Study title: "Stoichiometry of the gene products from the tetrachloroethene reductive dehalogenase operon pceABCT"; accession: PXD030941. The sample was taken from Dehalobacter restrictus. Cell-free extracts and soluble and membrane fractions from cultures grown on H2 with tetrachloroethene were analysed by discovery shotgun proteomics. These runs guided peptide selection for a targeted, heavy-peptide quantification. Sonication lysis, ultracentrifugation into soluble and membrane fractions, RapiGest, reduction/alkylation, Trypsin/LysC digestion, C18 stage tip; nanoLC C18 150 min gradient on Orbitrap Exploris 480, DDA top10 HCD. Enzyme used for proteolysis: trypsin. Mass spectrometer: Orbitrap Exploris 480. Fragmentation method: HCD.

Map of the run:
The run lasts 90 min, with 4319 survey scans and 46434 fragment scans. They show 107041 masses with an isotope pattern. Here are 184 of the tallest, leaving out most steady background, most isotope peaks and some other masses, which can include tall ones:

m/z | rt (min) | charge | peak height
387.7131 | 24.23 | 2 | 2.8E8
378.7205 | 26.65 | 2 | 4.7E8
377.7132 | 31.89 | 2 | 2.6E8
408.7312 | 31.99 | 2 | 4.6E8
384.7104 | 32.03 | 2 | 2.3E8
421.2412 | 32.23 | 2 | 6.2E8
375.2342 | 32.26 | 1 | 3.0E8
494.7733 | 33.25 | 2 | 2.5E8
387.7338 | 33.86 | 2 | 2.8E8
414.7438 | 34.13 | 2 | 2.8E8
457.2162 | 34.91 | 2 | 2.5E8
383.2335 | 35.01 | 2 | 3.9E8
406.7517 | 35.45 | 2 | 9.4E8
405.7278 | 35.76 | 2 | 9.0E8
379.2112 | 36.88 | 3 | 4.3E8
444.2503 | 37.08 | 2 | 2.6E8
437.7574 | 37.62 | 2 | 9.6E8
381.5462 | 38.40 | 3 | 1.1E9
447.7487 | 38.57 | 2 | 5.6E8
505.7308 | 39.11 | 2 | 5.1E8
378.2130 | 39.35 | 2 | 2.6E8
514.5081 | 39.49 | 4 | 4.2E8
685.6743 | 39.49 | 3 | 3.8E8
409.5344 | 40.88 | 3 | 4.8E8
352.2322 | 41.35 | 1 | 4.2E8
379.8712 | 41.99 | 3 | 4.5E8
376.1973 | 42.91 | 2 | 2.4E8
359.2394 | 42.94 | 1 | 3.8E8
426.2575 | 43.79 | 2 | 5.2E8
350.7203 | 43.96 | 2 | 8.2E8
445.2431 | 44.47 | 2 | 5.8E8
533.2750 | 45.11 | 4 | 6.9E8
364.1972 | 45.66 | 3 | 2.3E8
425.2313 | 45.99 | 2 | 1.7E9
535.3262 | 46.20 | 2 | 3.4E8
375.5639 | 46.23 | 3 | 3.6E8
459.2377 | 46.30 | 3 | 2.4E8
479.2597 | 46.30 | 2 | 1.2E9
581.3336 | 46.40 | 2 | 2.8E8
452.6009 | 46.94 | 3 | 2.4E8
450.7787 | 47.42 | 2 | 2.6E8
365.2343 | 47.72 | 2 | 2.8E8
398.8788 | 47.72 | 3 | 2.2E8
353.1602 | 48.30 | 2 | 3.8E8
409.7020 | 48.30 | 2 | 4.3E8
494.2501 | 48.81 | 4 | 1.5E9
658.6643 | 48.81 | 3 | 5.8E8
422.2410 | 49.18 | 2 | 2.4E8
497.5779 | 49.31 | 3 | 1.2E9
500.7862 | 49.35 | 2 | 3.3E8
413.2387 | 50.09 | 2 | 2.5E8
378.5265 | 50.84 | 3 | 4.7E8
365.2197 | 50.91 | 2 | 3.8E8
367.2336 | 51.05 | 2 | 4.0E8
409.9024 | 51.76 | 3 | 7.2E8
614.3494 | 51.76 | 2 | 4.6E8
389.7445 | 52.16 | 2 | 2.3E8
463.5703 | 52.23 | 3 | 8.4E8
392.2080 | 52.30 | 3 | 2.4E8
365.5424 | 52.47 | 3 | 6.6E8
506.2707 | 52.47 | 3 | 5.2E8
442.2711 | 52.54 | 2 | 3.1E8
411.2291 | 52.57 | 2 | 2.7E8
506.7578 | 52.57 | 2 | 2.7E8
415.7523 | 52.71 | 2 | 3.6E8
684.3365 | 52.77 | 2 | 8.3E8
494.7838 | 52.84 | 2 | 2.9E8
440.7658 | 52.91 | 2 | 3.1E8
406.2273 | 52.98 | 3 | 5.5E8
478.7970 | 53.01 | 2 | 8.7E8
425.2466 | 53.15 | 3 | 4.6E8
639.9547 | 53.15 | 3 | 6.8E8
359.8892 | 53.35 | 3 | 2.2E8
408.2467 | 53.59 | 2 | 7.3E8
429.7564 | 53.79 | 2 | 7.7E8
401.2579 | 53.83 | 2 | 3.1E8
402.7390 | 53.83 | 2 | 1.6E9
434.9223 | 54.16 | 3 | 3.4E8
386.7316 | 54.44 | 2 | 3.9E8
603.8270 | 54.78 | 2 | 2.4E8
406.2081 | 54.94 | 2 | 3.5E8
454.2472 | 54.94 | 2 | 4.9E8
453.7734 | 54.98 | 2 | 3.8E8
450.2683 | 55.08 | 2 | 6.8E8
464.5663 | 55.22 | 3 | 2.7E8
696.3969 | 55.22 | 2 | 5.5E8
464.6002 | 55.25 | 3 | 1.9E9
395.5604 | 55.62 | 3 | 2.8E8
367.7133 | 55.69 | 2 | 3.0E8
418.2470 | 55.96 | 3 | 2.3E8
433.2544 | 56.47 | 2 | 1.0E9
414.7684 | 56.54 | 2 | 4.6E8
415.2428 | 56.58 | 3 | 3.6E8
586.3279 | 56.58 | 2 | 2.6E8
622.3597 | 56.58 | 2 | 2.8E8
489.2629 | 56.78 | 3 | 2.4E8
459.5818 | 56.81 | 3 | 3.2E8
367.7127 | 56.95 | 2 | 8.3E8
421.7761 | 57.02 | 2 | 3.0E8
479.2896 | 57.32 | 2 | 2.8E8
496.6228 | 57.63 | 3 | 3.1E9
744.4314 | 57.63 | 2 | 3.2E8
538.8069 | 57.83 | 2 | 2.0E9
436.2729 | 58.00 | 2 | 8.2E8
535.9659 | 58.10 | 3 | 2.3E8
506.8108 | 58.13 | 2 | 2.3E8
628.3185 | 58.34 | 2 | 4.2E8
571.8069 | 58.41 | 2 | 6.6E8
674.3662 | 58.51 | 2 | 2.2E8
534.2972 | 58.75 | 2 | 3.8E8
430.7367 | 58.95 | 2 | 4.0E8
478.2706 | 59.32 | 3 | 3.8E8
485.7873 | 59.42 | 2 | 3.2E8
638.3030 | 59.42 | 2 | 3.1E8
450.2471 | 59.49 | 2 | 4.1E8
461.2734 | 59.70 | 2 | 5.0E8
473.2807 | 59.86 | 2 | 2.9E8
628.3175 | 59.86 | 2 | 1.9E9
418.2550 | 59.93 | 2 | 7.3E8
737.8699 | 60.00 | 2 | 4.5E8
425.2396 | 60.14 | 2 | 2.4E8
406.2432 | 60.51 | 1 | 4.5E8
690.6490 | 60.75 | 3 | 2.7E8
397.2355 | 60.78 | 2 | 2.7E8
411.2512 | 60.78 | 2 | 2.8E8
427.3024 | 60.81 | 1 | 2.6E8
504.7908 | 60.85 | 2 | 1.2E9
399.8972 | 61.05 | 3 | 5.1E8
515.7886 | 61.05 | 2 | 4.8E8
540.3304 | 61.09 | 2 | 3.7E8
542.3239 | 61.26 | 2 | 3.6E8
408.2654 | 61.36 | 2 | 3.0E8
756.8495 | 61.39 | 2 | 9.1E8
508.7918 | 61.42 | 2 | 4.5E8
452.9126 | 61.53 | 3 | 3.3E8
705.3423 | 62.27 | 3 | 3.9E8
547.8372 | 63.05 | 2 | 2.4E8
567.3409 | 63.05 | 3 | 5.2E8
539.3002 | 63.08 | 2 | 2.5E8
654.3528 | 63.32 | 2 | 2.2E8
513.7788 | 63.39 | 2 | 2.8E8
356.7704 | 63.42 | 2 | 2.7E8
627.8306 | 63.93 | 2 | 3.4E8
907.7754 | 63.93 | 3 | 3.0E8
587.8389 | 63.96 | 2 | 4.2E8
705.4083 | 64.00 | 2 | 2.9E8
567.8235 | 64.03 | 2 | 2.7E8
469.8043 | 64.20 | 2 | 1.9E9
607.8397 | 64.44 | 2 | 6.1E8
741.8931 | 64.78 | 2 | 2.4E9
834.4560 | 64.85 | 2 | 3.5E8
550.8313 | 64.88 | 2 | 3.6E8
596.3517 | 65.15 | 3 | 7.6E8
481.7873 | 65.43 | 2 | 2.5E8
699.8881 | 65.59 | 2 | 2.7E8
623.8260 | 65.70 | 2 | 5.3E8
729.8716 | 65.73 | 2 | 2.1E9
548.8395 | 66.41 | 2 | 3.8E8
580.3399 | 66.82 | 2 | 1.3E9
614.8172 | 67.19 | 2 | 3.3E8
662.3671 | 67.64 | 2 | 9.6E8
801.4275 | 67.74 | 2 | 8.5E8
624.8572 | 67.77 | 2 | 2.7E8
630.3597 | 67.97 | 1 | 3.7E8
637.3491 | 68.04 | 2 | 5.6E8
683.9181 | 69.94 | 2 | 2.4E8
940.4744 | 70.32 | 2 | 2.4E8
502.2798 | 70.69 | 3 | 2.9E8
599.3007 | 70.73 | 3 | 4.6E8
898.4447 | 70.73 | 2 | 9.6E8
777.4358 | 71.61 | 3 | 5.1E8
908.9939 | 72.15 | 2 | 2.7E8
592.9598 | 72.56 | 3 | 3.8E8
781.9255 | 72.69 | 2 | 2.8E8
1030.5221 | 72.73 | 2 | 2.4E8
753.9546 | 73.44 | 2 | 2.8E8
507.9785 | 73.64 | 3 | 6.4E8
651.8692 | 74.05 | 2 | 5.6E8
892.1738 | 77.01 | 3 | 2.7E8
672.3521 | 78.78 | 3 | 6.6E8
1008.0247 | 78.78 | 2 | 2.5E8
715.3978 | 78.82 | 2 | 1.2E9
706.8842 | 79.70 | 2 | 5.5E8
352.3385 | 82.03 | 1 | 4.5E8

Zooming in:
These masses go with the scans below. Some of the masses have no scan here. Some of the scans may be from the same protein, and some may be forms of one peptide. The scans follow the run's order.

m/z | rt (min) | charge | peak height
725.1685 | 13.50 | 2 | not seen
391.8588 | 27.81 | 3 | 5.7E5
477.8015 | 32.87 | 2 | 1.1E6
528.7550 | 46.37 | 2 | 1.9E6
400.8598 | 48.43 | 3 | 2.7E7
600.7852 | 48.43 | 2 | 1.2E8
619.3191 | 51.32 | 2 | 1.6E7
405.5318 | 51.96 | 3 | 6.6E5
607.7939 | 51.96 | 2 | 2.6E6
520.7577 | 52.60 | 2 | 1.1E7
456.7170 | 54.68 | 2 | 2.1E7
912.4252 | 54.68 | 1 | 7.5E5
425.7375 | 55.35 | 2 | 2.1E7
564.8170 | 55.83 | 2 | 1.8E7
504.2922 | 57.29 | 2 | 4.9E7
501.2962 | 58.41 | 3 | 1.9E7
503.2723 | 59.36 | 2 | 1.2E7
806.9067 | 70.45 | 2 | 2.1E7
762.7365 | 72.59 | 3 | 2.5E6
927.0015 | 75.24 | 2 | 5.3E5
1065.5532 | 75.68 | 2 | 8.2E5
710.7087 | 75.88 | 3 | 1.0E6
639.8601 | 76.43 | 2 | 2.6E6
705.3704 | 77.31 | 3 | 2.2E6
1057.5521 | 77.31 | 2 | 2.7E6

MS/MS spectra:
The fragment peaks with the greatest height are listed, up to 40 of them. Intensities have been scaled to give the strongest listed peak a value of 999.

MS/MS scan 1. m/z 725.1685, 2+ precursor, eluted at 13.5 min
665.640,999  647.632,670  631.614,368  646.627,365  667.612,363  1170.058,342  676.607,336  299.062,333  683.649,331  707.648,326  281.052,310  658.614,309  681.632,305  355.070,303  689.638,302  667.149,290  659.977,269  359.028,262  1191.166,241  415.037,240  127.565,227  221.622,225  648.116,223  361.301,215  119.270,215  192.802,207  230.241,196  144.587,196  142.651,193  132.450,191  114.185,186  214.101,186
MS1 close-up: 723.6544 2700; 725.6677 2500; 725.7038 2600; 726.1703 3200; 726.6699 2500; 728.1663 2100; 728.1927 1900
Labelled peaks: none
Best hit: no reliable match

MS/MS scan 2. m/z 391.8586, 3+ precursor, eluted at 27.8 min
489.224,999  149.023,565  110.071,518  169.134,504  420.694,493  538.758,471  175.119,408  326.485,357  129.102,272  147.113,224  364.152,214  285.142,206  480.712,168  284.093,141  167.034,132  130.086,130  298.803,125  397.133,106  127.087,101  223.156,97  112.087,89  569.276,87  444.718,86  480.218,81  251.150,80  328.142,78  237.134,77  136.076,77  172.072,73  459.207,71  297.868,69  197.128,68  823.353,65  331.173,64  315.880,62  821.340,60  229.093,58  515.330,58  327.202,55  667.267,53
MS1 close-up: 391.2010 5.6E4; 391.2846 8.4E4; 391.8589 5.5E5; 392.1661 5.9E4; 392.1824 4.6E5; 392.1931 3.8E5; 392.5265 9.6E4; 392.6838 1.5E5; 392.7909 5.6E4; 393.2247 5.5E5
Labelled peaks: none
Best hit: no peptide assigned

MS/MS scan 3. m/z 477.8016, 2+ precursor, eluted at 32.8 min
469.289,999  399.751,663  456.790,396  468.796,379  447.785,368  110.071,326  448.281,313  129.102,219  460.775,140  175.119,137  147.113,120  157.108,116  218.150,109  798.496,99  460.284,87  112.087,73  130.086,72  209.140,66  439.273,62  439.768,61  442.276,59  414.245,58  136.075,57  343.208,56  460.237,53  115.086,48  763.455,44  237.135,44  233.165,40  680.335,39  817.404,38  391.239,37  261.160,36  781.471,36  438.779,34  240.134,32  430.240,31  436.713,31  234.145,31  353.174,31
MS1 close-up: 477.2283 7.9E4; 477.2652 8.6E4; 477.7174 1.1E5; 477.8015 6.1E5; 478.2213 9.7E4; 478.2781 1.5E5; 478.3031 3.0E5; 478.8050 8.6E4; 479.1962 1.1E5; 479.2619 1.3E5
Labelled peaks: 175.119 = y1 +R, 442.276 = y4 +PGL, 343.208 = y6^2+ +SR, 798.496 = y7 +I, 399.751 = y7^2+, 157.108 = y1-H2O, 781.471 = y7-NH3, 391.239 = y7-NH3^2+, 763.455 = b7-NH3, 468.796 = prec-H2O^2+, 469.289 = prec-NH3^2+, 112.087 = immonium R-NH3
Best hit: RISRPGLR
How sure: 95%

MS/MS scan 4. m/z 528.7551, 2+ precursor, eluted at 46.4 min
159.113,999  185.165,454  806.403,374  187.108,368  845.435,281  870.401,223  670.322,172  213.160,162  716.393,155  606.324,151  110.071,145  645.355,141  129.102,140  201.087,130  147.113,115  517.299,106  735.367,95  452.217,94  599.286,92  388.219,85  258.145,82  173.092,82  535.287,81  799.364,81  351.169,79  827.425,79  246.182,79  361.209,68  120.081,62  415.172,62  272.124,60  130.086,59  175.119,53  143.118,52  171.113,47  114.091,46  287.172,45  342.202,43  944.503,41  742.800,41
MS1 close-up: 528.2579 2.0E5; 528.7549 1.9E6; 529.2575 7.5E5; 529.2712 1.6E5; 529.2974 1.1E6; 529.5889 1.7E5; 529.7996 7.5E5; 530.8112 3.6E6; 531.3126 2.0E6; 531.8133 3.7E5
Labelled peaks: 147.113 = y1 +K, 351.169 = y3 +GM(ox), 452.217 = y4 +T, 599.286 = y5 +F, 670.322 = y6 +A, 799.364 = y7 +E, 870.401 = y8 +A, 187.108 = b2 +SV, 258.145 = b3 +A, 129.102 = y1-H2O, 130.086 = y1-NH3, 287.172 = y3-CH4SO, 388.219 = y4-CH4SO, 535.287 = y5-CH4SO, 606.324 = y6-CH4SO, 735.367 = y7-CH4SO, 806.403 = y8-CH4SO, 159.113 = a2, 143.118 = int(VA-CO), 171.113 = int(VA), 173.092 = int(AE-CO), 201.087 = int(AE), 272.124 = int(AEA), 120.081 = immonium F
Best hit: SVAEAFTGM(ox)K
How sure: 99%
Source protein: ATP synthase subunit beta (atpD, A0A857DMA9)

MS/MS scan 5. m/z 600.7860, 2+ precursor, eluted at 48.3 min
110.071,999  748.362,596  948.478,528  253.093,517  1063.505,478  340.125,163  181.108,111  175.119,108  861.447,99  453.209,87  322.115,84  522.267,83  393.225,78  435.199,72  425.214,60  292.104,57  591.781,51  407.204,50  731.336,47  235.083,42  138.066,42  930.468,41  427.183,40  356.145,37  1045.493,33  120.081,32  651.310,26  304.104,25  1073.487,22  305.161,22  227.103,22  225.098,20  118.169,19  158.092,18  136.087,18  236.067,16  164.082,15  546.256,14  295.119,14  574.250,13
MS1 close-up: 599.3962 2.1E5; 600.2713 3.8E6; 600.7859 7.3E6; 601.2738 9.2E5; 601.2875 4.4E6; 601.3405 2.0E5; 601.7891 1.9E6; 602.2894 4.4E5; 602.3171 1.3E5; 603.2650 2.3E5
Labelled peaks: 175.119 = y1 +R, 393.225 = y3 +AF, 522.267 = y4 +E, 651.310 = y5 +E, 748.362 = y6 +P, 861.447 = y7 +L, 948.478 = y8 +S, 1063.505 = y9 +D, 253.093 = b2 +HD, 340.125 = b3 +S, 453.209 = b4 +L, 158.092 = y1-NH3, 305.161 = y2-NH3, 731.336 = y6-NH3, 930.468 = y8-H2O, 1045.493 = y9-H2O, 235.083 = b2-H2O, 322.115 = b3-H2O, 435.199 = b4-H2O, 225.098 = a2, 425.214 = a4, 591.781 = prec-H2O^2+, 227.103 = int(PE), 356.145 = int(PEE), 427.183 = int(PEEA), 574.250 = int(PEEAF), 110.071 = immonium H, 120.081 = immonium F
Best hit: HDSLPEEAFR
How sure: 99%
Source protein: ATP synthase subunit beta (atpD, A0A857DMA9)

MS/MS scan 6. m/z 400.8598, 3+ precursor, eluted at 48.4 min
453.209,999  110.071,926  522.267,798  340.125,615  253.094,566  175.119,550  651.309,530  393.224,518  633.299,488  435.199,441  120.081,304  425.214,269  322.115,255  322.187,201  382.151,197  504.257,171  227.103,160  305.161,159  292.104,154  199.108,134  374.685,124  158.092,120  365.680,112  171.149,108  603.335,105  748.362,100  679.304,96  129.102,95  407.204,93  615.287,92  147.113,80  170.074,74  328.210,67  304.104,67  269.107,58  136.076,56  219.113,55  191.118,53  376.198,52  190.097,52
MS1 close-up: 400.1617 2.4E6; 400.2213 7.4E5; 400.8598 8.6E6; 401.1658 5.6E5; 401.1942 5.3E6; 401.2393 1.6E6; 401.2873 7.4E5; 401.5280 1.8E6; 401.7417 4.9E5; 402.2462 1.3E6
The same neutral mass as scan 5, at another charge and at about the same time. Recurring here: scan 5's b2, b3, b4, y1, y3, y4, y5 and y6.
Labelled peaks: 175.119 = y1 +R, 322.187 = y2 +F, 393.224 = y3 +A, 522.267 = y4 +E, 651.309 = y5 +E, 748.362 = y6 +P, 374.685 = y6^2+, 253.094 = b2 +HD, 340.125 = b3 +S, 453.209 = b4 +L, 679.304 = b6 +PE, 158.092 = y1-NH3, 305.161 = y2-NH3, 376.198 = y3-NH3, 504.257 = y4-H2O, 633.299 = y5-H2O, 365.680 = y6-H2O^2+, 322.115 = b3-H2O, 435.199 = b4-H2O, 425.214 = a4, 191.118 = int(AF-CO), 199.108 = int(PE-CO), 219.113 = int(AF), 227.103 = int(PE), 110.071 = immonium H, 120.081 = immonium F
Best hit: HDSLPEEAFR
How sure: 99%
Source protein: ATP synthase subunit beta (atpD, A0A857DMA9)

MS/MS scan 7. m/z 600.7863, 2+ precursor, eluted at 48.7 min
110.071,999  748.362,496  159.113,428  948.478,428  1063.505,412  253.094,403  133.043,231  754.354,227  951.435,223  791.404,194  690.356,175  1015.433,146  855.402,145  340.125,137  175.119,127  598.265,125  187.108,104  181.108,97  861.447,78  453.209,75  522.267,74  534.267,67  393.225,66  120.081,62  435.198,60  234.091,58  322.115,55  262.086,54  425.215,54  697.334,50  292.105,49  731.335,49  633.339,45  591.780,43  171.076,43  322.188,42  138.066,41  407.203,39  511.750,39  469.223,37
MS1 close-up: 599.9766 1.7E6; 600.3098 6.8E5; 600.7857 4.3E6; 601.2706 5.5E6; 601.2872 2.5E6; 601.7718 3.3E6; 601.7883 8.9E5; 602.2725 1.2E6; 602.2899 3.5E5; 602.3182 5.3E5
The same neutral mass as scan 6, at another charge and at about the same time. The peaks in common include scan 6's b2, b3, b4, y1, y2, y3, y4 and y6.
Labelled peaks: 175.119 = y1 +R, 322.188 = y2 +F, 393.225 = y3 +A, 522.267 = y4 +E, 748.362 = y6 +PE, 861.447 = y7 +L, 948.478 = y8 +S, 1063.505 = y9 +D, 253.094 = b2 +HD, 340.125 = b3 +S, 453.209 = b4 +L, 731.335 = y6-NH3, 322.115 = b3-H2O, 435.198 = b4-H2O, 425.215 = a4, 591.780 = prec-H2O^2+, 110.071 = immonium H, 120.081 = immonium F
Best hit: HDSLPEEAFR
How sure: 99%
Source protein: ATP synthase subunit beta (atpD, A0A857DMA9)
Probably co-isolated: SVC(cam)TGVEM(ox)FR/2 at m/z 601.27, with 187.108 = b2, 469.223 = y3, 598.265 = y4, 697.334 = y5, 754.354 = y6, 855.402 = y7, 1015.433 = y8

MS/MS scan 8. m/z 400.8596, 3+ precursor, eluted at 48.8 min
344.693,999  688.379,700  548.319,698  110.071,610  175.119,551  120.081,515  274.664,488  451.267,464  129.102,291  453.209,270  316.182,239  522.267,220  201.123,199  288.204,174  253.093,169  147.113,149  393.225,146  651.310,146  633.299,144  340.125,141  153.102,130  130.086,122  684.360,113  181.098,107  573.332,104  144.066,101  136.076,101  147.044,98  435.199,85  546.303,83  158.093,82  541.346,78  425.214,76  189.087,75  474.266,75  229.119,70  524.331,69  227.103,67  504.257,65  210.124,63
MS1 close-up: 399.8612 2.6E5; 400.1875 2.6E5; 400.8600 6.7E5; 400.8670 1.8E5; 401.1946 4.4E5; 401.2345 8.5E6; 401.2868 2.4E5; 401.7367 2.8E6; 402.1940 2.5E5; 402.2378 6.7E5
Same neutral mass as scan 5, at another charge and at about the same time. Recurring here: scan 5's b2, b3, b4, y1, y3, y4 and y5.
Labelled peaks: 175.119 = y1 +R, 393.225 = y3 +AF, 522.267 = y4 +E, 651.310 = y5 +E, 253.093 = b2 +HD, 340.125 = b3 +S, 453.209 = b4 +L, 158.093 = y1-NH3, 504.257 = y4-H2O, 633.299 = y5-H2O, 435.199 = b4-H2O, 425.214 = a4, 110.071 = immonium H, 120.081 = immonium F
Best hit: HDSLPEEAFR
How sure: 99%
Source protein: ATP synthase subunit beta (atpD, A0A857DMA9)

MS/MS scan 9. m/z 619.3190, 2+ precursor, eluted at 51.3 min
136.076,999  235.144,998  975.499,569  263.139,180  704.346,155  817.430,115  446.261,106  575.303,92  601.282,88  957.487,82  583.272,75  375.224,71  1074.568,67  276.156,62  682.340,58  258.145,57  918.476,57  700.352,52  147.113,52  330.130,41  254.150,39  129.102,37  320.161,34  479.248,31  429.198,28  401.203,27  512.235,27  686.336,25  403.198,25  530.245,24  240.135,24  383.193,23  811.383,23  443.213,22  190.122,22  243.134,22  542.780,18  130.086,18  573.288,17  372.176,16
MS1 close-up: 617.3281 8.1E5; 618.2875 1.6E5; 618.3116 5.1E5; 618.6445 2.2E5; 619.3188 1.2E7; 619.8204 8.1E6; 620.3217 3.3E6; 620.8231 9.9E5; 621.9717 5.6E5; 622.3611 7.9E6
Labelled peaks: 147.113 = y1 +K, 276.156 = y2 +E, 375.224 = y3 +V, 446.261 = y4 +A, 575.303 = y5 +E, 704.346 = y6 +E, 817.430 = y7 +I, 918.476 = y8 +T, 975.499 = y9 +G, 1074.568 = y10 +V, 263.139 = b2 +YV, 320.161 = b3 +G, 129.102 = y1-H2O, 130.086 = y1-NH3, 258.145 = y2-H2O, 686.336 = y6-H2O, 957.487 = y9-H2O, 479.248 = y9-H2O^2+, 403.198 = b4-H2O, 235.144 = a2, 243.134 = int(IE), 330.130 = int(EEA), 372.176 = int(IEE), 401.203 = int(GTIE), 429.198 = int(EEAV), 443.213 = int(IEEA), 136.076 = immonium Y
Best hit: YVGTIEEAVEK
How sure: 99%
Source protein: ATP synthase subunit beta (atpD, A0A857DMA9)

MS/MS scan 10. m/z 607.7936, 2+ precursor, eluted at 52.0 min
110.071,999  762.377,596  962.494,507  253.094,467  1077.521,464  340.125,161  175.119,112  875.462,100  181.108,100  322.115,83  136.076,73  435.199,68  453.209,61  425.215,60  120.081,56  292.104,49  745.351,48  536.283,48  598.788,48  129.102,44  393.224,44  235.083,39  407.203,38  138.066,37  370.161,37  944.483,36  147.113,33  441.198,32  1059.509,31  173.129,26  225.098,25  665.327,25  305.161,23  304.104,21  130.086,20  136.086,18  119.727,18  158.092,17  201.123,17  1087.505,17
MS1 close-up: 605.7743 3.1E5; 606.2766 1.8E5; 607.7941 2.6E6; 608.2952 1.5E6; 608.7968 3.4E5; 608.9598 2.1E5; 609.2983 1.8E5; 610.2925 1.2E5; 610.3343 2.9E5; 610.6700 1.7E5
Compared with scan 7, the neutral mass is about 14.01 Da heavier. Shared peaks include that scan's b2, b3, b4, y1 and y3. Moved by the same mass: that scan's y4 to 536.283, y6 to 762.377, y7 to 875.462, y8 to 962.494, y9 to 1077.521.
Labelled peaks: 175.119 = y1 +R, 393.224 = y3 +AF, 536.283 = y4 +E(me), 665.327 = y5 +E, 762.377 = y6 +P, 875.462 = y7 +L, 962.494 = y8 +S, 1077.521 = y9 +D, 253.094 = b2 +HD, 340.125 = b3 +S, 453.209 = b4 +L, 158.092 = y1-NH3, 305.161 = y2-NH3, 745.351 = y6-NH3, 944.483 = y8-H2O, 1059.509 = y9-H2O, 235.083 = b2-H2O, 322.115 = b3-H2O, 435.199 = b4-H2O, 225.098 = a2, 425.215 = a4, 598.788 = prec-H2O^2+, 173.129 = int(SL-CO), 201.123 = int(SL), 370.161 = int(PEE(me)), 441.198 = int(PEE(me)A), 110.071 = immonium H, 120.081 = immonium F
Best hit: HDSLPEE(me)AFR
How sure: 85%
Close rivals: anything else (15%)
Source protein: ATP synthase subunit beta (atpD, A0A857DMA9)

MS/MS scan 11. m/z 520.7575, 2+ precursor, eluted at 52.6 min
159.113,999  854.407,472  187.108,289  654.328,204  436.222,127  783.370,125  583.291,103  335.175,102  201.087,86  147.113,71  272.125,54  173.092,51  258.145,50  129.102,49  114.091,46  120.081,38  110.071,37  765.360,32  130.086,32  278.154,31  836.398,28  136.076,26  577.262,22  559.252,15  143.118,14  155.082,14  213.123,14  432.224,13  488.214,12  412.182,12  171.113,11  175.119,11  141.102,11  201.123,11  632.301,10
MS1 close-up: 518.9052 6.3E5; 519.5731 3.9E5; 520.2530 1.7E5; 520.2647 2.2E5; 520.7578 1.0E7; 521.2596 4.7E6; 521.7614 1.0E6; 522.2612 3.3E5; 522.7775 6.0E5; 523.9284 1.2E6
Against scan 4, the neutral mass is about 16.00 Da lighter. Recurring here: that scan's b2, b3 and y1. Shifted by that mass: that scan's y3 to 335.175, y4 to 436.222, y5 to 583.291, y6 to 654.328, y7 to 783.370.
Labelled peaks: 147.113 = y1 +K, 278.154 = y2 +M, 335.175 = y3 +G, 436.222 = y4 +T, 583.291 = y5 +F, 654.328 = y6 +A, 783.370 = y7 +E, 854.407 = y8 +A, 187.108 = b2 +SV, 258.145 = b3 +A, 129.102 = y1-H2O, 130.086 = y1-NH3, 765.360 = y7-H2O, 836.398 = y8-H2O, 159.113 = a2, 143.118 = int(VA-CO), 171.113 = int(VA), 173.092 = int(AE-CO), 201.087 = int(AE), 272.125 = int(AEA), 120.081 = immonium F
Best hit: SVAEAFTGMK
How sure: 99%
Source protein: ATP synthase subunit beta (atpD, A0A857DMA9)

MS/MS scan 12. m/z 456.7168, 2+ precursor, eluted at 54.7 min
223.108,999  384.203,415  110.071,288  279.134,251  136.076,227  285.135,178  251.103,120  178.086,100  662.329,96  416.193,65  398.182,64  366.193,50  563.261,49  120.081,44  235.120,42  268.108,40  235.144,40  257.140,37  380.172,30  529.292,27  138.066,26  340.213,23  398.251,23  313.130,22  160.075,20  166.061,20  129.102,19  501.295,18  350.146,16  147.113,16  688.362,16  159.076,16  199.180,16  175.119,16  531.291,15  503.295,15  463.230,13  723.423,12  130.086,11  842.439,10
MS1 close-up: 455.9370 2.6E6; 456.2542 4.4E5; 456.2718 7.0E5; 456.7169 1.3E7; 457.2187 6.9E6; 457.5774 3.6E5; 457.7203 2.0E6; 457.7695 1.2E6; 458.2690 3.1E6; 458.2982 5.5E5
Labelled peaks: 279.134 = y2 +PY, 416.193 = y3 +H, 563.261 = y4 +F, 662.329 = y5 +V, 251.103 = b2 +SY, 398.182 = y3-H2O, 223.108 = a2, 235.120 = int(HP), 257.140 = int(FH-CO), 285.135 = int(FH), 384.203 = int(VFH), 110.071 = immonium H, 120.081 = immonium F, 136.076 = immonium Y
Best hit: SYVFHPY
How sure: 95%

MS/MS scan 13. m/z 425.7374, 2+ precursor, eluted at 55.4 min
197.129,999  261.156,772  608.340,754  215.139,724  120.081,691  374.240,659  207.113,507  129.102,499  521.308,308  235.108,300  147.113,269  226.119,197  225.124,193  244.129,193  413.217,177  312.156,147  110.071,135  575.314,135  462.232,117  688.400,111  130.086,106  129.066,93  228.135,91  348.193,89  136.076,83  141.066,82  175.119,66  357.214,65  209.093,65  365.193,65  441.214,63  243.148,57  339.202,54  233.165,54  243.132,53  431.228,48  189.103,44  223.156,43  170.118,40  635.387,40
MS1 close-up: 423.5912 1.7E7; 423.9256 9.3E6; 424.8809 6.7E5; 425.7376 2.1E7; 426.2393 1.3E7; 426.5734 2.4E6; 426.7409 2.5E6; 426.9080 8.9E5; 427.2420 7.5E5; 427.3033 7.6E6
Labelled peaks: 147.113 = y1 +K, 261.156 = y2 +N, 374.240 = y3 +L, 521.308 = y4 +F, 608.340 = y5 +S, 243.132 = b2 +EL, 129.102 = y1-H2O, 130.086 = y1-NH3, 244.129 = y2-NH3, 357.214 = y3-NH3, 225.124 = b2-H2O, 312.156 = b3-H2O, 215.139 = a2, 207.113 = int(SF-CO), 228.135 = int(LN), 235.108 = int(SF), 348.193 = int(LSF), 462.232 = int(SFLN), 120.081 = immonium F
Best hit: ELSFLNK
How sure: 99%

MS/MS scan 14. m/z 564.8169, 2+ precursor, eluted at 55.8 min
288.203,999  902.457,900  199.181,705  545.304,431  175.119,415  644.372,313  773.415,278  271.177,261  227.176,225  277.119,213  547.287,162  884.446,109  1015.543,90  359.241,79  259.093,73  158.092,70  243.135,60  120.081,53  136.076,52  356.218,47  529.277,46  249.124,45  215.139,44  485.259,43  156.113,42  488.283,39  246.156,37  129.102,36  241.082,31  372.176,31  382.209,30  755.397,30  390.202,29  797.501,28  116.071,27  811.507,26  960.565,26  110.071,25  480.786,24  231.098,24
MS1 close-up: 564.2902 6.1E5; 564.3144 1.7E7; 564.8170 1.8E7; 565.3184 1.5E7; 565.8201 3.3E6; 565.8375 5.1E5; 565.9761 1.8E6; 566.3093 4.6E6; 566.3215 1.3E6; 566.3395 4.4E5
Labelled peaks: 175.119 = y1 +R, 246.156 = y2 +A, 359.241 = y3 +L, 488.283 = y4 +E, 545.304 = y5 +G, 644.372 = y6 +V, 773.415 = y7 +E, 902.457 = y8 +E, 1015.543 = y9 +I, 227.176 = b2 +LI, 356.218 = b3 +E, 485.259 = b4 +E, 158.092 = y1-NH3, 755.397 = y7-H2O, 884.446 = y8-H2O, 199.181 = a2, 215.139 = int(IE-CO), 231.098 = int(EE-CO), 241.082 = int(EE-H2O), 243.135 = int(IE), 259.093 = int(EE), 372.176 = int(IEE)
Best hit: LIEEVGELAR
How sure: 99%
Source protein: Nucleotide pyrophosphohydrolase (GQ588_12705, A0A857DKG6)

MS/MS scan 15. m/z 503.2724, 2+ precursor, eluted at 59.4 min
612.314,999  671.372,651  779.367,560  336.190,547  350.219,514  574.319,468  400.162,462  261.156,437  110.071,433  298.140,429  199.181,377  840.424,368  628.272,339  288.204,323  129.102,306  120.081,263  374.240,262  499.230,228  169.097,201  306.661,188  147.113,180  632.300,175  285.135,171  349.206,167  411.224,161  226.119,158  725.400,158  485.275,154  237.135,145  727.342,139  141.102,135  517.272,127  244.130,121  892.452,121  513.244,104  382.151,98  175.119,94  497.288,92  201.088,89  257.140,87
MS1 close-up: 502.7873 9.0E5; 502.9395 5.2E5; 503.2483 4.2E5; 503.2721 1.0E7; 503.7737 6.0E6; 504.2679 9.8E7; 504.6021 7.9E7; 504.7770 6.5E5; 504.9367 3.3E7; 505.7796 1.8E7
Labelled peaks: 175.119 = y1 +R, 288.204 = y2 +L, 517.272 = y4 +ND, 632.300 = y5 +D, 779.367 = y6 +F, 892.452 = y7 +L, 374.240 = b3 +LLF, 199.181 = a2, 120.081 = immonium F
Best hit: LLFDNDLR
How sure: 60%
Close rivals: LLFDNDIR (40%)
Probably co-isolated: IVHFDIDPAEINK/3 at m/z 504.27, with 147.113 = y1, 261.156 = y2, 350.219 = b3, 497.288 = b4, 574.319 = y5, 612.314 = b5, 671.372 = y6, 725.400 = b6, 840.424 = b7

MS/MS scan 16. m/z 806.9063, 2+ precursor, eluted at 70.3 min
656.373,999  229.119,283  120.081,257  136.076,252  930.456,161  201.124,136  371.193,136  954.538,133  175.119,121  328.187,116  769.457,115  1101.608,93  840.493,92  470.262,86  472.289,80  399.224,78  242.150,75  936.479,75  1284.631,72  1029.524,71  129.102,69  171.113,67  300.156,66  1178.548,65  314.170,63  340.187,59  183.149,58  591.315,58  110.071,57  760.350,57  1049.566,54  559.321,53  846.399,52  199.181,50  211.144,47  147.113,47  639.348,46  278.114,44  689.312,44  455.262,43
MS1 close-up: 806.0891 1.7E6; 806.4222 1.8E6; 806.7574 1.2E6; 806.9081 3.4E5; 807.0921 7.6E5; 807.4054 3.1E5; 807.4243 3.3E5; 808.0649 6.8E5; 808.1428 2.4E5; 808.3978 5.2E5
Labelled peaks: 147.113 = y1 +K, 1284.631 = y12, 201.124 = b2 +LS, 129.102 = y1-H2O, 120.081 = immonium F
Best hit: LSQPFSVAEAFTGMK
How sure: 60%
Close rivals: anything else (40%)
Source protein: ATP synthase subunit beta (atpD, A0A857DMA9), if the peptide is right

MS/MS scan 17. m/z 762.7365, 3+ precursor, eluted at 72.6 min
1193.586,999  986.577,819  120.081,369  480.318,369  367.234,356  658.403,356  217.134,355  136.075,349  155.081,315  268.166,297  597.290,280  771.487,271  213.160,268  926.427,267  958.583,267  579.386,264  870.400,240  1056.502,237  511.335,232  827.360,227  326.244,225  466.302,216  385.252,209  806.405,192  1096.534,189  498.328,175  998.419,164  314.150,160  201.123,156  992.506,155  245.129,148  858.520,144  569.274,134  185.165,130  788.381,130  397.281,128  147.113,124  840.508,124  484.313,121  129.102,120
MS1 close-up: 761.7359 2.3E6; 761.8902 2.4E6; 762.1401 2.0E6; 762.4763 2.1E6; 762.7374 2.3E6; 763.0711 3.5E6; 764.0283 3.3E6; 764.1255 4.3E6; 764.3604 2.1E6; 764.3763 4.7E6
Labelled peaks: 147.113 = y1 +K, 870.400 = y8, 1056.502 = y10 +SV, 511.335 = b4, 658.403 = b5 +F, 771.487 = b6 +L, 858.520 = b7 +S, 986.577 = b8 +Q, 129.102 = y1-H2O, 806.405 = y8-CH4SO, 992.506 = y10-CH4SO, 840.508 = b7-H2O, 958.583 = a8, 120.081 = immonium F
Best hit: RIQIFLSQPFSVAEAFTGM(ox)K
How sure: 90%
Source protein: ATP synthase subunit beta (atpD, A0A857DMA9)

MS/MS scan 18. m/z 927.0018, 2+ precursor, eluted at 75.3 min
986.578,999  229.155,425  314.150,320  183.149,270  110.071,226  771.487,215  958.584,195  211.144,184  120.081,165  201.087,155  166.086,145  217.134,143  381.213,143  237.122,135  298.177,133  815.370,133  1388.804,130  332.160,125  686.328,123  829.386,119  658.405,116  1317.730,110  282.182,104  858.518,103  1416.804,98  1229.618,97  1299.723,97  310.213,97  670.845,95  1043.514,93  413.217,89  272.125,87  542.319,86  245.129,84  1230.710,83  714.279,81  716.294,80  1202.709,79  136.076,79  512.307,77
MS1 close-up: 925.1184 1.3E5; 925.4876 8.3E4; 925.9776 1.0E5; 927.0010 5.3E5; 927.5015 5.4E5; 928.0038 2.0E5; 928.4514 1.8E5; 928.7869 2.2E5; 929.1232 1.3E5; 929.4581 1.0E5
Against scan 17, this peptide measures about 433.20 Da lighter. Shared peaks include that scan's b5, b6, b7 and b8.
Labelled peaks: 166.086 = y1 +F, 237.122 = y2 +A, 658.405 = b5, 771.487 = b6 +L, 858.518 = b7 +S, 986.578 = b8 +Q, 542.319 = b9^2+ +P, 1230.710 = b10 +F, 1317.730 = b11 +S, 1416.804 = b12 +V, 1299.723 = b11-H2O, 958.584 = a8, 1202.709 = a10, 1388.804 = a12, 272.125 = int(AEA), 314.150 = int(PFS-H2O), 332.160 = int(PFS), 120.081 = immonium F
Best hit: RIQIFLSQPFSVAEAF
How sure: 99%
Source protein: ATP synthase subunit beta (atpD, A0A857DMA9)

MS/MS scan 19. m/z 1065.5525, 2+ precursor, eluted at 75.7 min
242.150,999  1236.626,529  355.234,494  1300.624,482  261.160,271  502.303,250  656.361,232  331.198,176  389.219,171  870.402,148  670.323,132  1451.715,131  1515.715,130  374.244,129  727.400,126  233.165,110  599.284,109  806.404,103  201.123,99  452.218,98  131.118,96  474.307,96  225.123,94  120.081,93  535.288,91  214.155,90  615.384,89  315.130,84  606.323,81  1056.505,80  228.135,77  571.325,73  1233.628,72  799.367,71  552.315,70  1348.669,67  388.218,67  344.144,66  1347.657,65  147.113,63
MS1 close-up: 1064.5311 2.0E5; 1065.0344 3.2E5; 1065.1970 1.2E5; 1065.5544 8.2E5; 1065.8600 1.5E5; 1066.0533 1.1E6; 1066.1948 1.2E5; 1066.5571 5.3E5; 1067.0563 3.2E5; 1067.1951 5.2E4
Against scan 17, the neutral mass is about 156.10 Da lighter. Shared peaks include scan 17's y1, y8 and y10. Moved by the same mass: scan 17's b4 to 355.234 (b3 here), b5 to 502.303 (b4 here), b6 to 615.384 (b5 here).
Labelled peaks: 147.113 = y1 +K, 452.218 = y4 +TGM(ox), 599.284 = y5 +F, 670.323 = y6 +A, 799.367 = y7 +E, 870.402 = y8 +A, 1056.505 = y10 +SV, 1300.624 = y12 +PF, 1515.715 = y14 +SQ, 242.150 = b2 +IQ, 355.234 = b3 +I, 502.303 = b4 +F, 615.384 = b5 +L, 388.218 = y4-CH4SO, 535.288 = y5-CH4SO, 606.323 = y6-CH4SO, 806.404 = y8-CH4SO, 1236.626 = y12-CH4SO, 1451.715 = y14-CH4SO, 225.123 = b2-NH3, 214.155 = a2, 474.307 = a4, 201.123 = int(LS), 233.165 = int(IF-CO), 261.160 = int(IF), 374.244 = int(IFL), 389.219 = int(QIF), 120.081 = immonium F
Best hit: IQIFLSQPFSVAEAFTGM(ox)K
How sure: 99%
Source protein: ATP synthase subunit beta (atpD, A0A857DMA9)

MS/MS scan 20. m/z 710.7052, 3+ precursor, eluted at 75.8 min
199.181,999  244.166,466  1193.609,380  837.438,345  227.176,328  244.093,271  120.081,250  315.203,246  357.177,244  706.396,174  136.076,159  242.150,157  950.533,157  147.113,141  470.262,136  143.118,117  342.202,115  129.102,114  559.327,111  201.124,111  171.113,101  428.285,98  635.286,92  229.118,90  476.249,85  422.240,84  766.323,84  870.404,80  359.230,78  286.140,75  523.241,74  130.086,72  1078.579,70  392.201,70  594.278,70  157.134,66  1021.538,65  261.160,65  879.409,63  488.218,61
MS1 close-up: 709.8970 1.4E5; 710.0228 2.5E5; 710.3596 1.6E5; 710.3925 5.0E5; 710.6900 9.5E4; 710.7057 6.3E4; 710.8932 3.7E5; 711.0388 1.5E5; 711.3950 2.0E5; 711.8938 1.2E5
The same neutral mass as scan 19, at another charge and at about the same time. Shared peaks include that scan's b2, y1 and y8.
Labelled peaks: 147.113 = y1 +K, 870.404 = y8, 242.150 = b2 +IQ, 129.102 = y1-H2O, 130.086 = y1-NH3, 120.081 = immonium F
Best hit: IQIFLSQPFSVAEAFTGM(ox)K
How sure: 60%
Close rivals: anything else (40%)
Source protein: ATP synthase subunit beta (atpD, A0A857DMA9), if the peptide is right
Probably co-isolated: LIDQIMFMLAPK/2 at m/z 710.39, with 227.176 = b2, 244.166 = y2, 315.203 = y3, 342.202 = b3, 428.285 = y4, 470.262 = b4, 559.327 = y5, 706.396 = y6, 837.438 = y7, 1078.579 = y9, 1193.609 = y10

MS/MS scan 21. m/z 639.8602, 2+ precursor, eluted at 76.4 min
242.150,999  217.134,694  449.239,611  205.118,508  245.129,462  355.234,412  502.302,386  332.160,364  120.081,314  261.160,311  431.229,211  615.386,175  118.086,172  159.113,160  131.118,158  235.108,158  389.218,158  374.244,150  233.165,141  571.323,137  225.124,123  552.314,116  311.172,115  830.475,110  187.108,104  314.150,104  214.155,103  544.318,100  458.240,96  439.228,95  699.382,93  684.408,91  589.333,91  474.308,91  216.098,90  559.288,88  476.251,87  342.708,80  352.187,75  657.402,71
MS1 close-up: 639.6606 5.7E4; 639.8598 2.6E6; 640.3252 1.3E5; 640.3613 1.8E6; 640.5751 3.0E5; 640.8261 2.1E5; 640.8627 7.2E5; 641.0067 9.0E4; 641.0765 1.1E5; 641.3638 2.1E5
Relative to scan 19, the neutral mass is about 851.38 Da lighter. Recurring here: scan 19's b2, b3, b4 and b5. Moved by the same mass: scan 19's y10 to 205.118 (y2 here), y12 to 449.239 (y4 here).
Labelled peaks: 118.086 = y1 +V, 205.118 = y2 +S, 352.187 = y3 +F, 449.239 = y4 +P, 242.150 = b2 +IQ, 355.234 = b3 +I, 502.302 = b4 +F, 615.386 = b5 +L, 830.475 = b7 +SQ, 187.108 = y2-H2O, 431.229 = y4-H2O, 559.288 = y5-H2O, 225.124 = b2-NH3, 684.408 = b6-H2O, 214.155 = a2, 474.308 = a4, 216.098 = int(SQ), 217.134 = int(PF-CO), 233.165 = int(IF-CO), 235.108 = int(FS), 245.129 = int(PF), 261.160 = int(IF), 314.150 = int(PFS-H2O), 332.160 = int(PFS), 374.244 = int(IFL), 389.218 = int(QIF), 476.251 = int(FLSQ), 120.081 = immonium F
Best hit: IQIFLSQPFSV
How sure: 99%
Source protein: ATP synthase subunit beta (atpD, A0A857DMA9)

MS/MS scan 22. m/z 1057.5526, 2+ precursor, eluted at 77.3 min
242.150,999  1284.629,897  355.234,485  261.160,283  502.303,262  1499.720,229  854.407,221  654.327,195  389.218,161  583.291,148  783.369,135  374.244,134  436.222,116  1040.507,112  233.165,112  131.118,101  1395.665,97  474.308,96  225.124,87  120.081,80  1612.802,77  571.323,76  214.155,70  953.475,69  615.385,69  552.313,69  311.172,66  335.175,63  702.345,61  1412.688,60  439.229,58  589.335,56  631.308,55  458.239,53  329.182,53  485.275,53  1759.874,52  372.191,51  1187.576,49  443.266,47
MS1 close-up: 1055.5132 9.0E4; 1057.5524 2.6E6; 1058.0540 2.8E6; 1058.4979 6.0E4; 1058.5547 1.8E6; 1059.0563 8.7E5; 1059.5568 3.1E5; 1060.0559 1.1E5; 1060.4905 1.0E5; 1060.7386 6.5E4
Compared with scan 19, the neutral mass is about 16.00 Da lighter. Shared peaks include that scan's b2, b3, b4 and b5. Shifted by that mass: that scan's y4 to 436.222, y5 to 583.291, y6 to 654.327, y7 to 783.369, y8 to 854.407.
Labelled peaks: 335.175 = y3 +GMK, 436.222 = y4 +T, 583.291 = y5 +F, 654.327 = y6 +A, 783.369 = y7 +E, 854.407 = y8 +A, 953.475 = y9 +V, 1040.507 = y10 +S, 1187.576 = y11 +F, 1284.629 = y12 +P, 1412.688 = y13 +Q, 1499.720 = y14 +S, 1612.802 = y15 +L, 1759.874 = y16 +F, 242.150 = b2 +IQ, 355.234 = b3 +I, 502.303 = b4 +F, 615.385 = b5 +L, 1395.665 = y13-NH3, 225.124 = b2-NH3, 485.275 = b4-NH3, 214.155 = a2, 474.308 = a4, 233.165 = int(IF-CO), 261.160 = int(IF), 311.172 = int(LSQ-H2O), 329.182 = int(LSQ), 374.244 = int(IFL), 389.218 = int(QIF), 631.308 = int(PFSVAE), 120.081 = immonium F
Best hit: IQIFLSQPFSVAEAFTGMK
How sure: 99%
Source protein: ATP synthase subunit beta (atpD, A0A857DMA9)

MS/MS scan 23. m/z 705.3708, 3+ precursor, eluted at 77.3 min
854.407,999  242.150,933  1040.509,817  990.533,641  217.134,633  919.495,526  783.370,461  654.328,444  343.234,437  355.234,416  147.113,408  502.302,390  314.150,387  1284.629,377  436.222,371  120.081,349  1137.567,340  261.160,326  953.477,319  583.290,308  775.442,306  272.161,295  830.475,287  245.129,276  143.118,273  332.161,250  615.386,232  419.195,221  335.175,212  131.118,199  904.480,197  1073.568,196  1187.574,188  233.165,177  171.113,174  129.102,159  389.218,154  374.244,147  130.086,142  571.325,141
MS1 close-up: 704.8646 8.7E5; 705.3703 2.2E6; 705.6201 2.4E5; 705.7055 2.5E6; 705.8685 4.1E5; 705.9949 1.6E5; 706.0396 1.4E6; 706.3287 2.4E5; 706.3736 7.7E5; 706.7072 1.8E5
Same neutral mass as scan 22, in a different charge state and at about the same time. Shared peaks include scan 22's y5, y6, y7, y8, y9, y10, y11 and y12.
Labelled peaks: 147.113 = y1 +K, 335.175 = y3 +GM, 436.222 = y4 +T, 583.290 = y5 +F, 654.328 = y6 +A, 783.370 = y7 +E, 854.407 = y8 +A, 953.477 = y9 +V, 1040.509 = y10 +S, 1187.574 = y11 +F, 1284.629 = y12 +P, 242.150 = b2 +IQ, 355.234 = b3 +I, 502.302 = b4 +F, 615.386 = b5 +L, 830.475 = b7 +SQ, 129.102 = y1-H2O, 130.086 = y1-NH3, 419.195 = y4-NH3, 143.118 = int(VA-CO), 171.113 = int(VA), 217.134 = int(PF-CO), 233.165 = int(IF-CO), 245.129 = int(PF), 261.160 = int(IF), 314.150 = int(PFS-H2O), 332.161 = int(PFS), 374.244 = int(IFL), 389.218 = int(QIF), 120.081 = immonium F
Best hit: IQIFLSQPFSVAEAFTGMK
How sure: 99%
Source protein: ATP synthase subunit beta (atpD, A0A857DMA9)

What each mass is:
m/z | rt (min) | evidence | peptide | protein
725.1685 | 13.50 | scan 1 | unknown | -
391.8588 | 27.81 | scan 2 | unknown | -
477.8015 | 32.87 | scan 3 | RISRPGLR | -
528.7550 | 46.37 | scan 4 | SVAEAFTGM(ox)K | atpD
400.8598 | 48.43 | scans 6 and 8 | HDSLPEEAFR | atpD
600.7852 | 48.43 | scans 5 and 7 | HDSLPEEAFR | atpD
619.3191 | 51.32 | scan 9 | YVGTIEEAVEK | atpD
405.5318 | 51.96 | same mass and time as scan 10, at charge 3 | HDSLPEE(me)AFR | atpD
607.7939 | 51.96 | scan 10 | HDSLPEE(me)AFR | atpD
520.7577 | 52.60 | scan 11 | SVAEAFTGMK | atpD
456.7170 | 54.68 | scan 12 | SYVFHPY | -
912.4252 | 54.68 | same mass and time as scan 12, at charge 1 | SYVFHPY | -
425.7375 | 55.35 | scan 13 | ELSFLNK | -
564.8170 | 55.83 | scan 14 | LIEEVGELAR | Nucleotide pyrophosphohydrolase (A0A857DKG6)
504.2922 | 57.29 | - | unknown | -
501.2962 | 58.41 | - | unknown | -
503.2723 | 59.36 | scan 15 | LLFDNDLR (I or L uncertain) | -
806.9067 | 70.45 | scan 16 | LSQPFSVAEAFTGMK (uncertain) | atpD, if the peptide is right
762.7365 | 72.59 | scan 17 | RIQIFLSQPFSVAEAFTGM(ox)K | atpD
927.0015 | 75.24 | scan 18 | RIQIFLSQPFSVAEAF | atpD
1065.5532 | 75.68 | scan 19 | IQIFLSQPFSVAEAFTGM(ox)K | atpD
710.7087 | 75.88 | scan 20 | IQIFLSQPFSVAEAFTGM(ox)K (uncertain) | atpD, if the peptide is right
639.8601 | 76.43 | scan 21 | IQIFLSQPFSV | atpD
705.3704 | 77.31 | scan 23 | IQIFLSQPFSVAEAFTGMK | atpD
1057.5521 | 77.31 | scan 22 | IQIFLSQPFSVAEAFTGMK | atpD

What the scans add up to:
- Scans 4, 5, 6, 7, 8, 9, 10, 11, 17, 18, 19, 21, 22 and 23: 7 peptides of ATP synthase subunit beta (atpD, A0A857DMA9). These scans cover residues 400-419 and 440-460 of its 467 residues. Scans 16 and 20 may belong here too.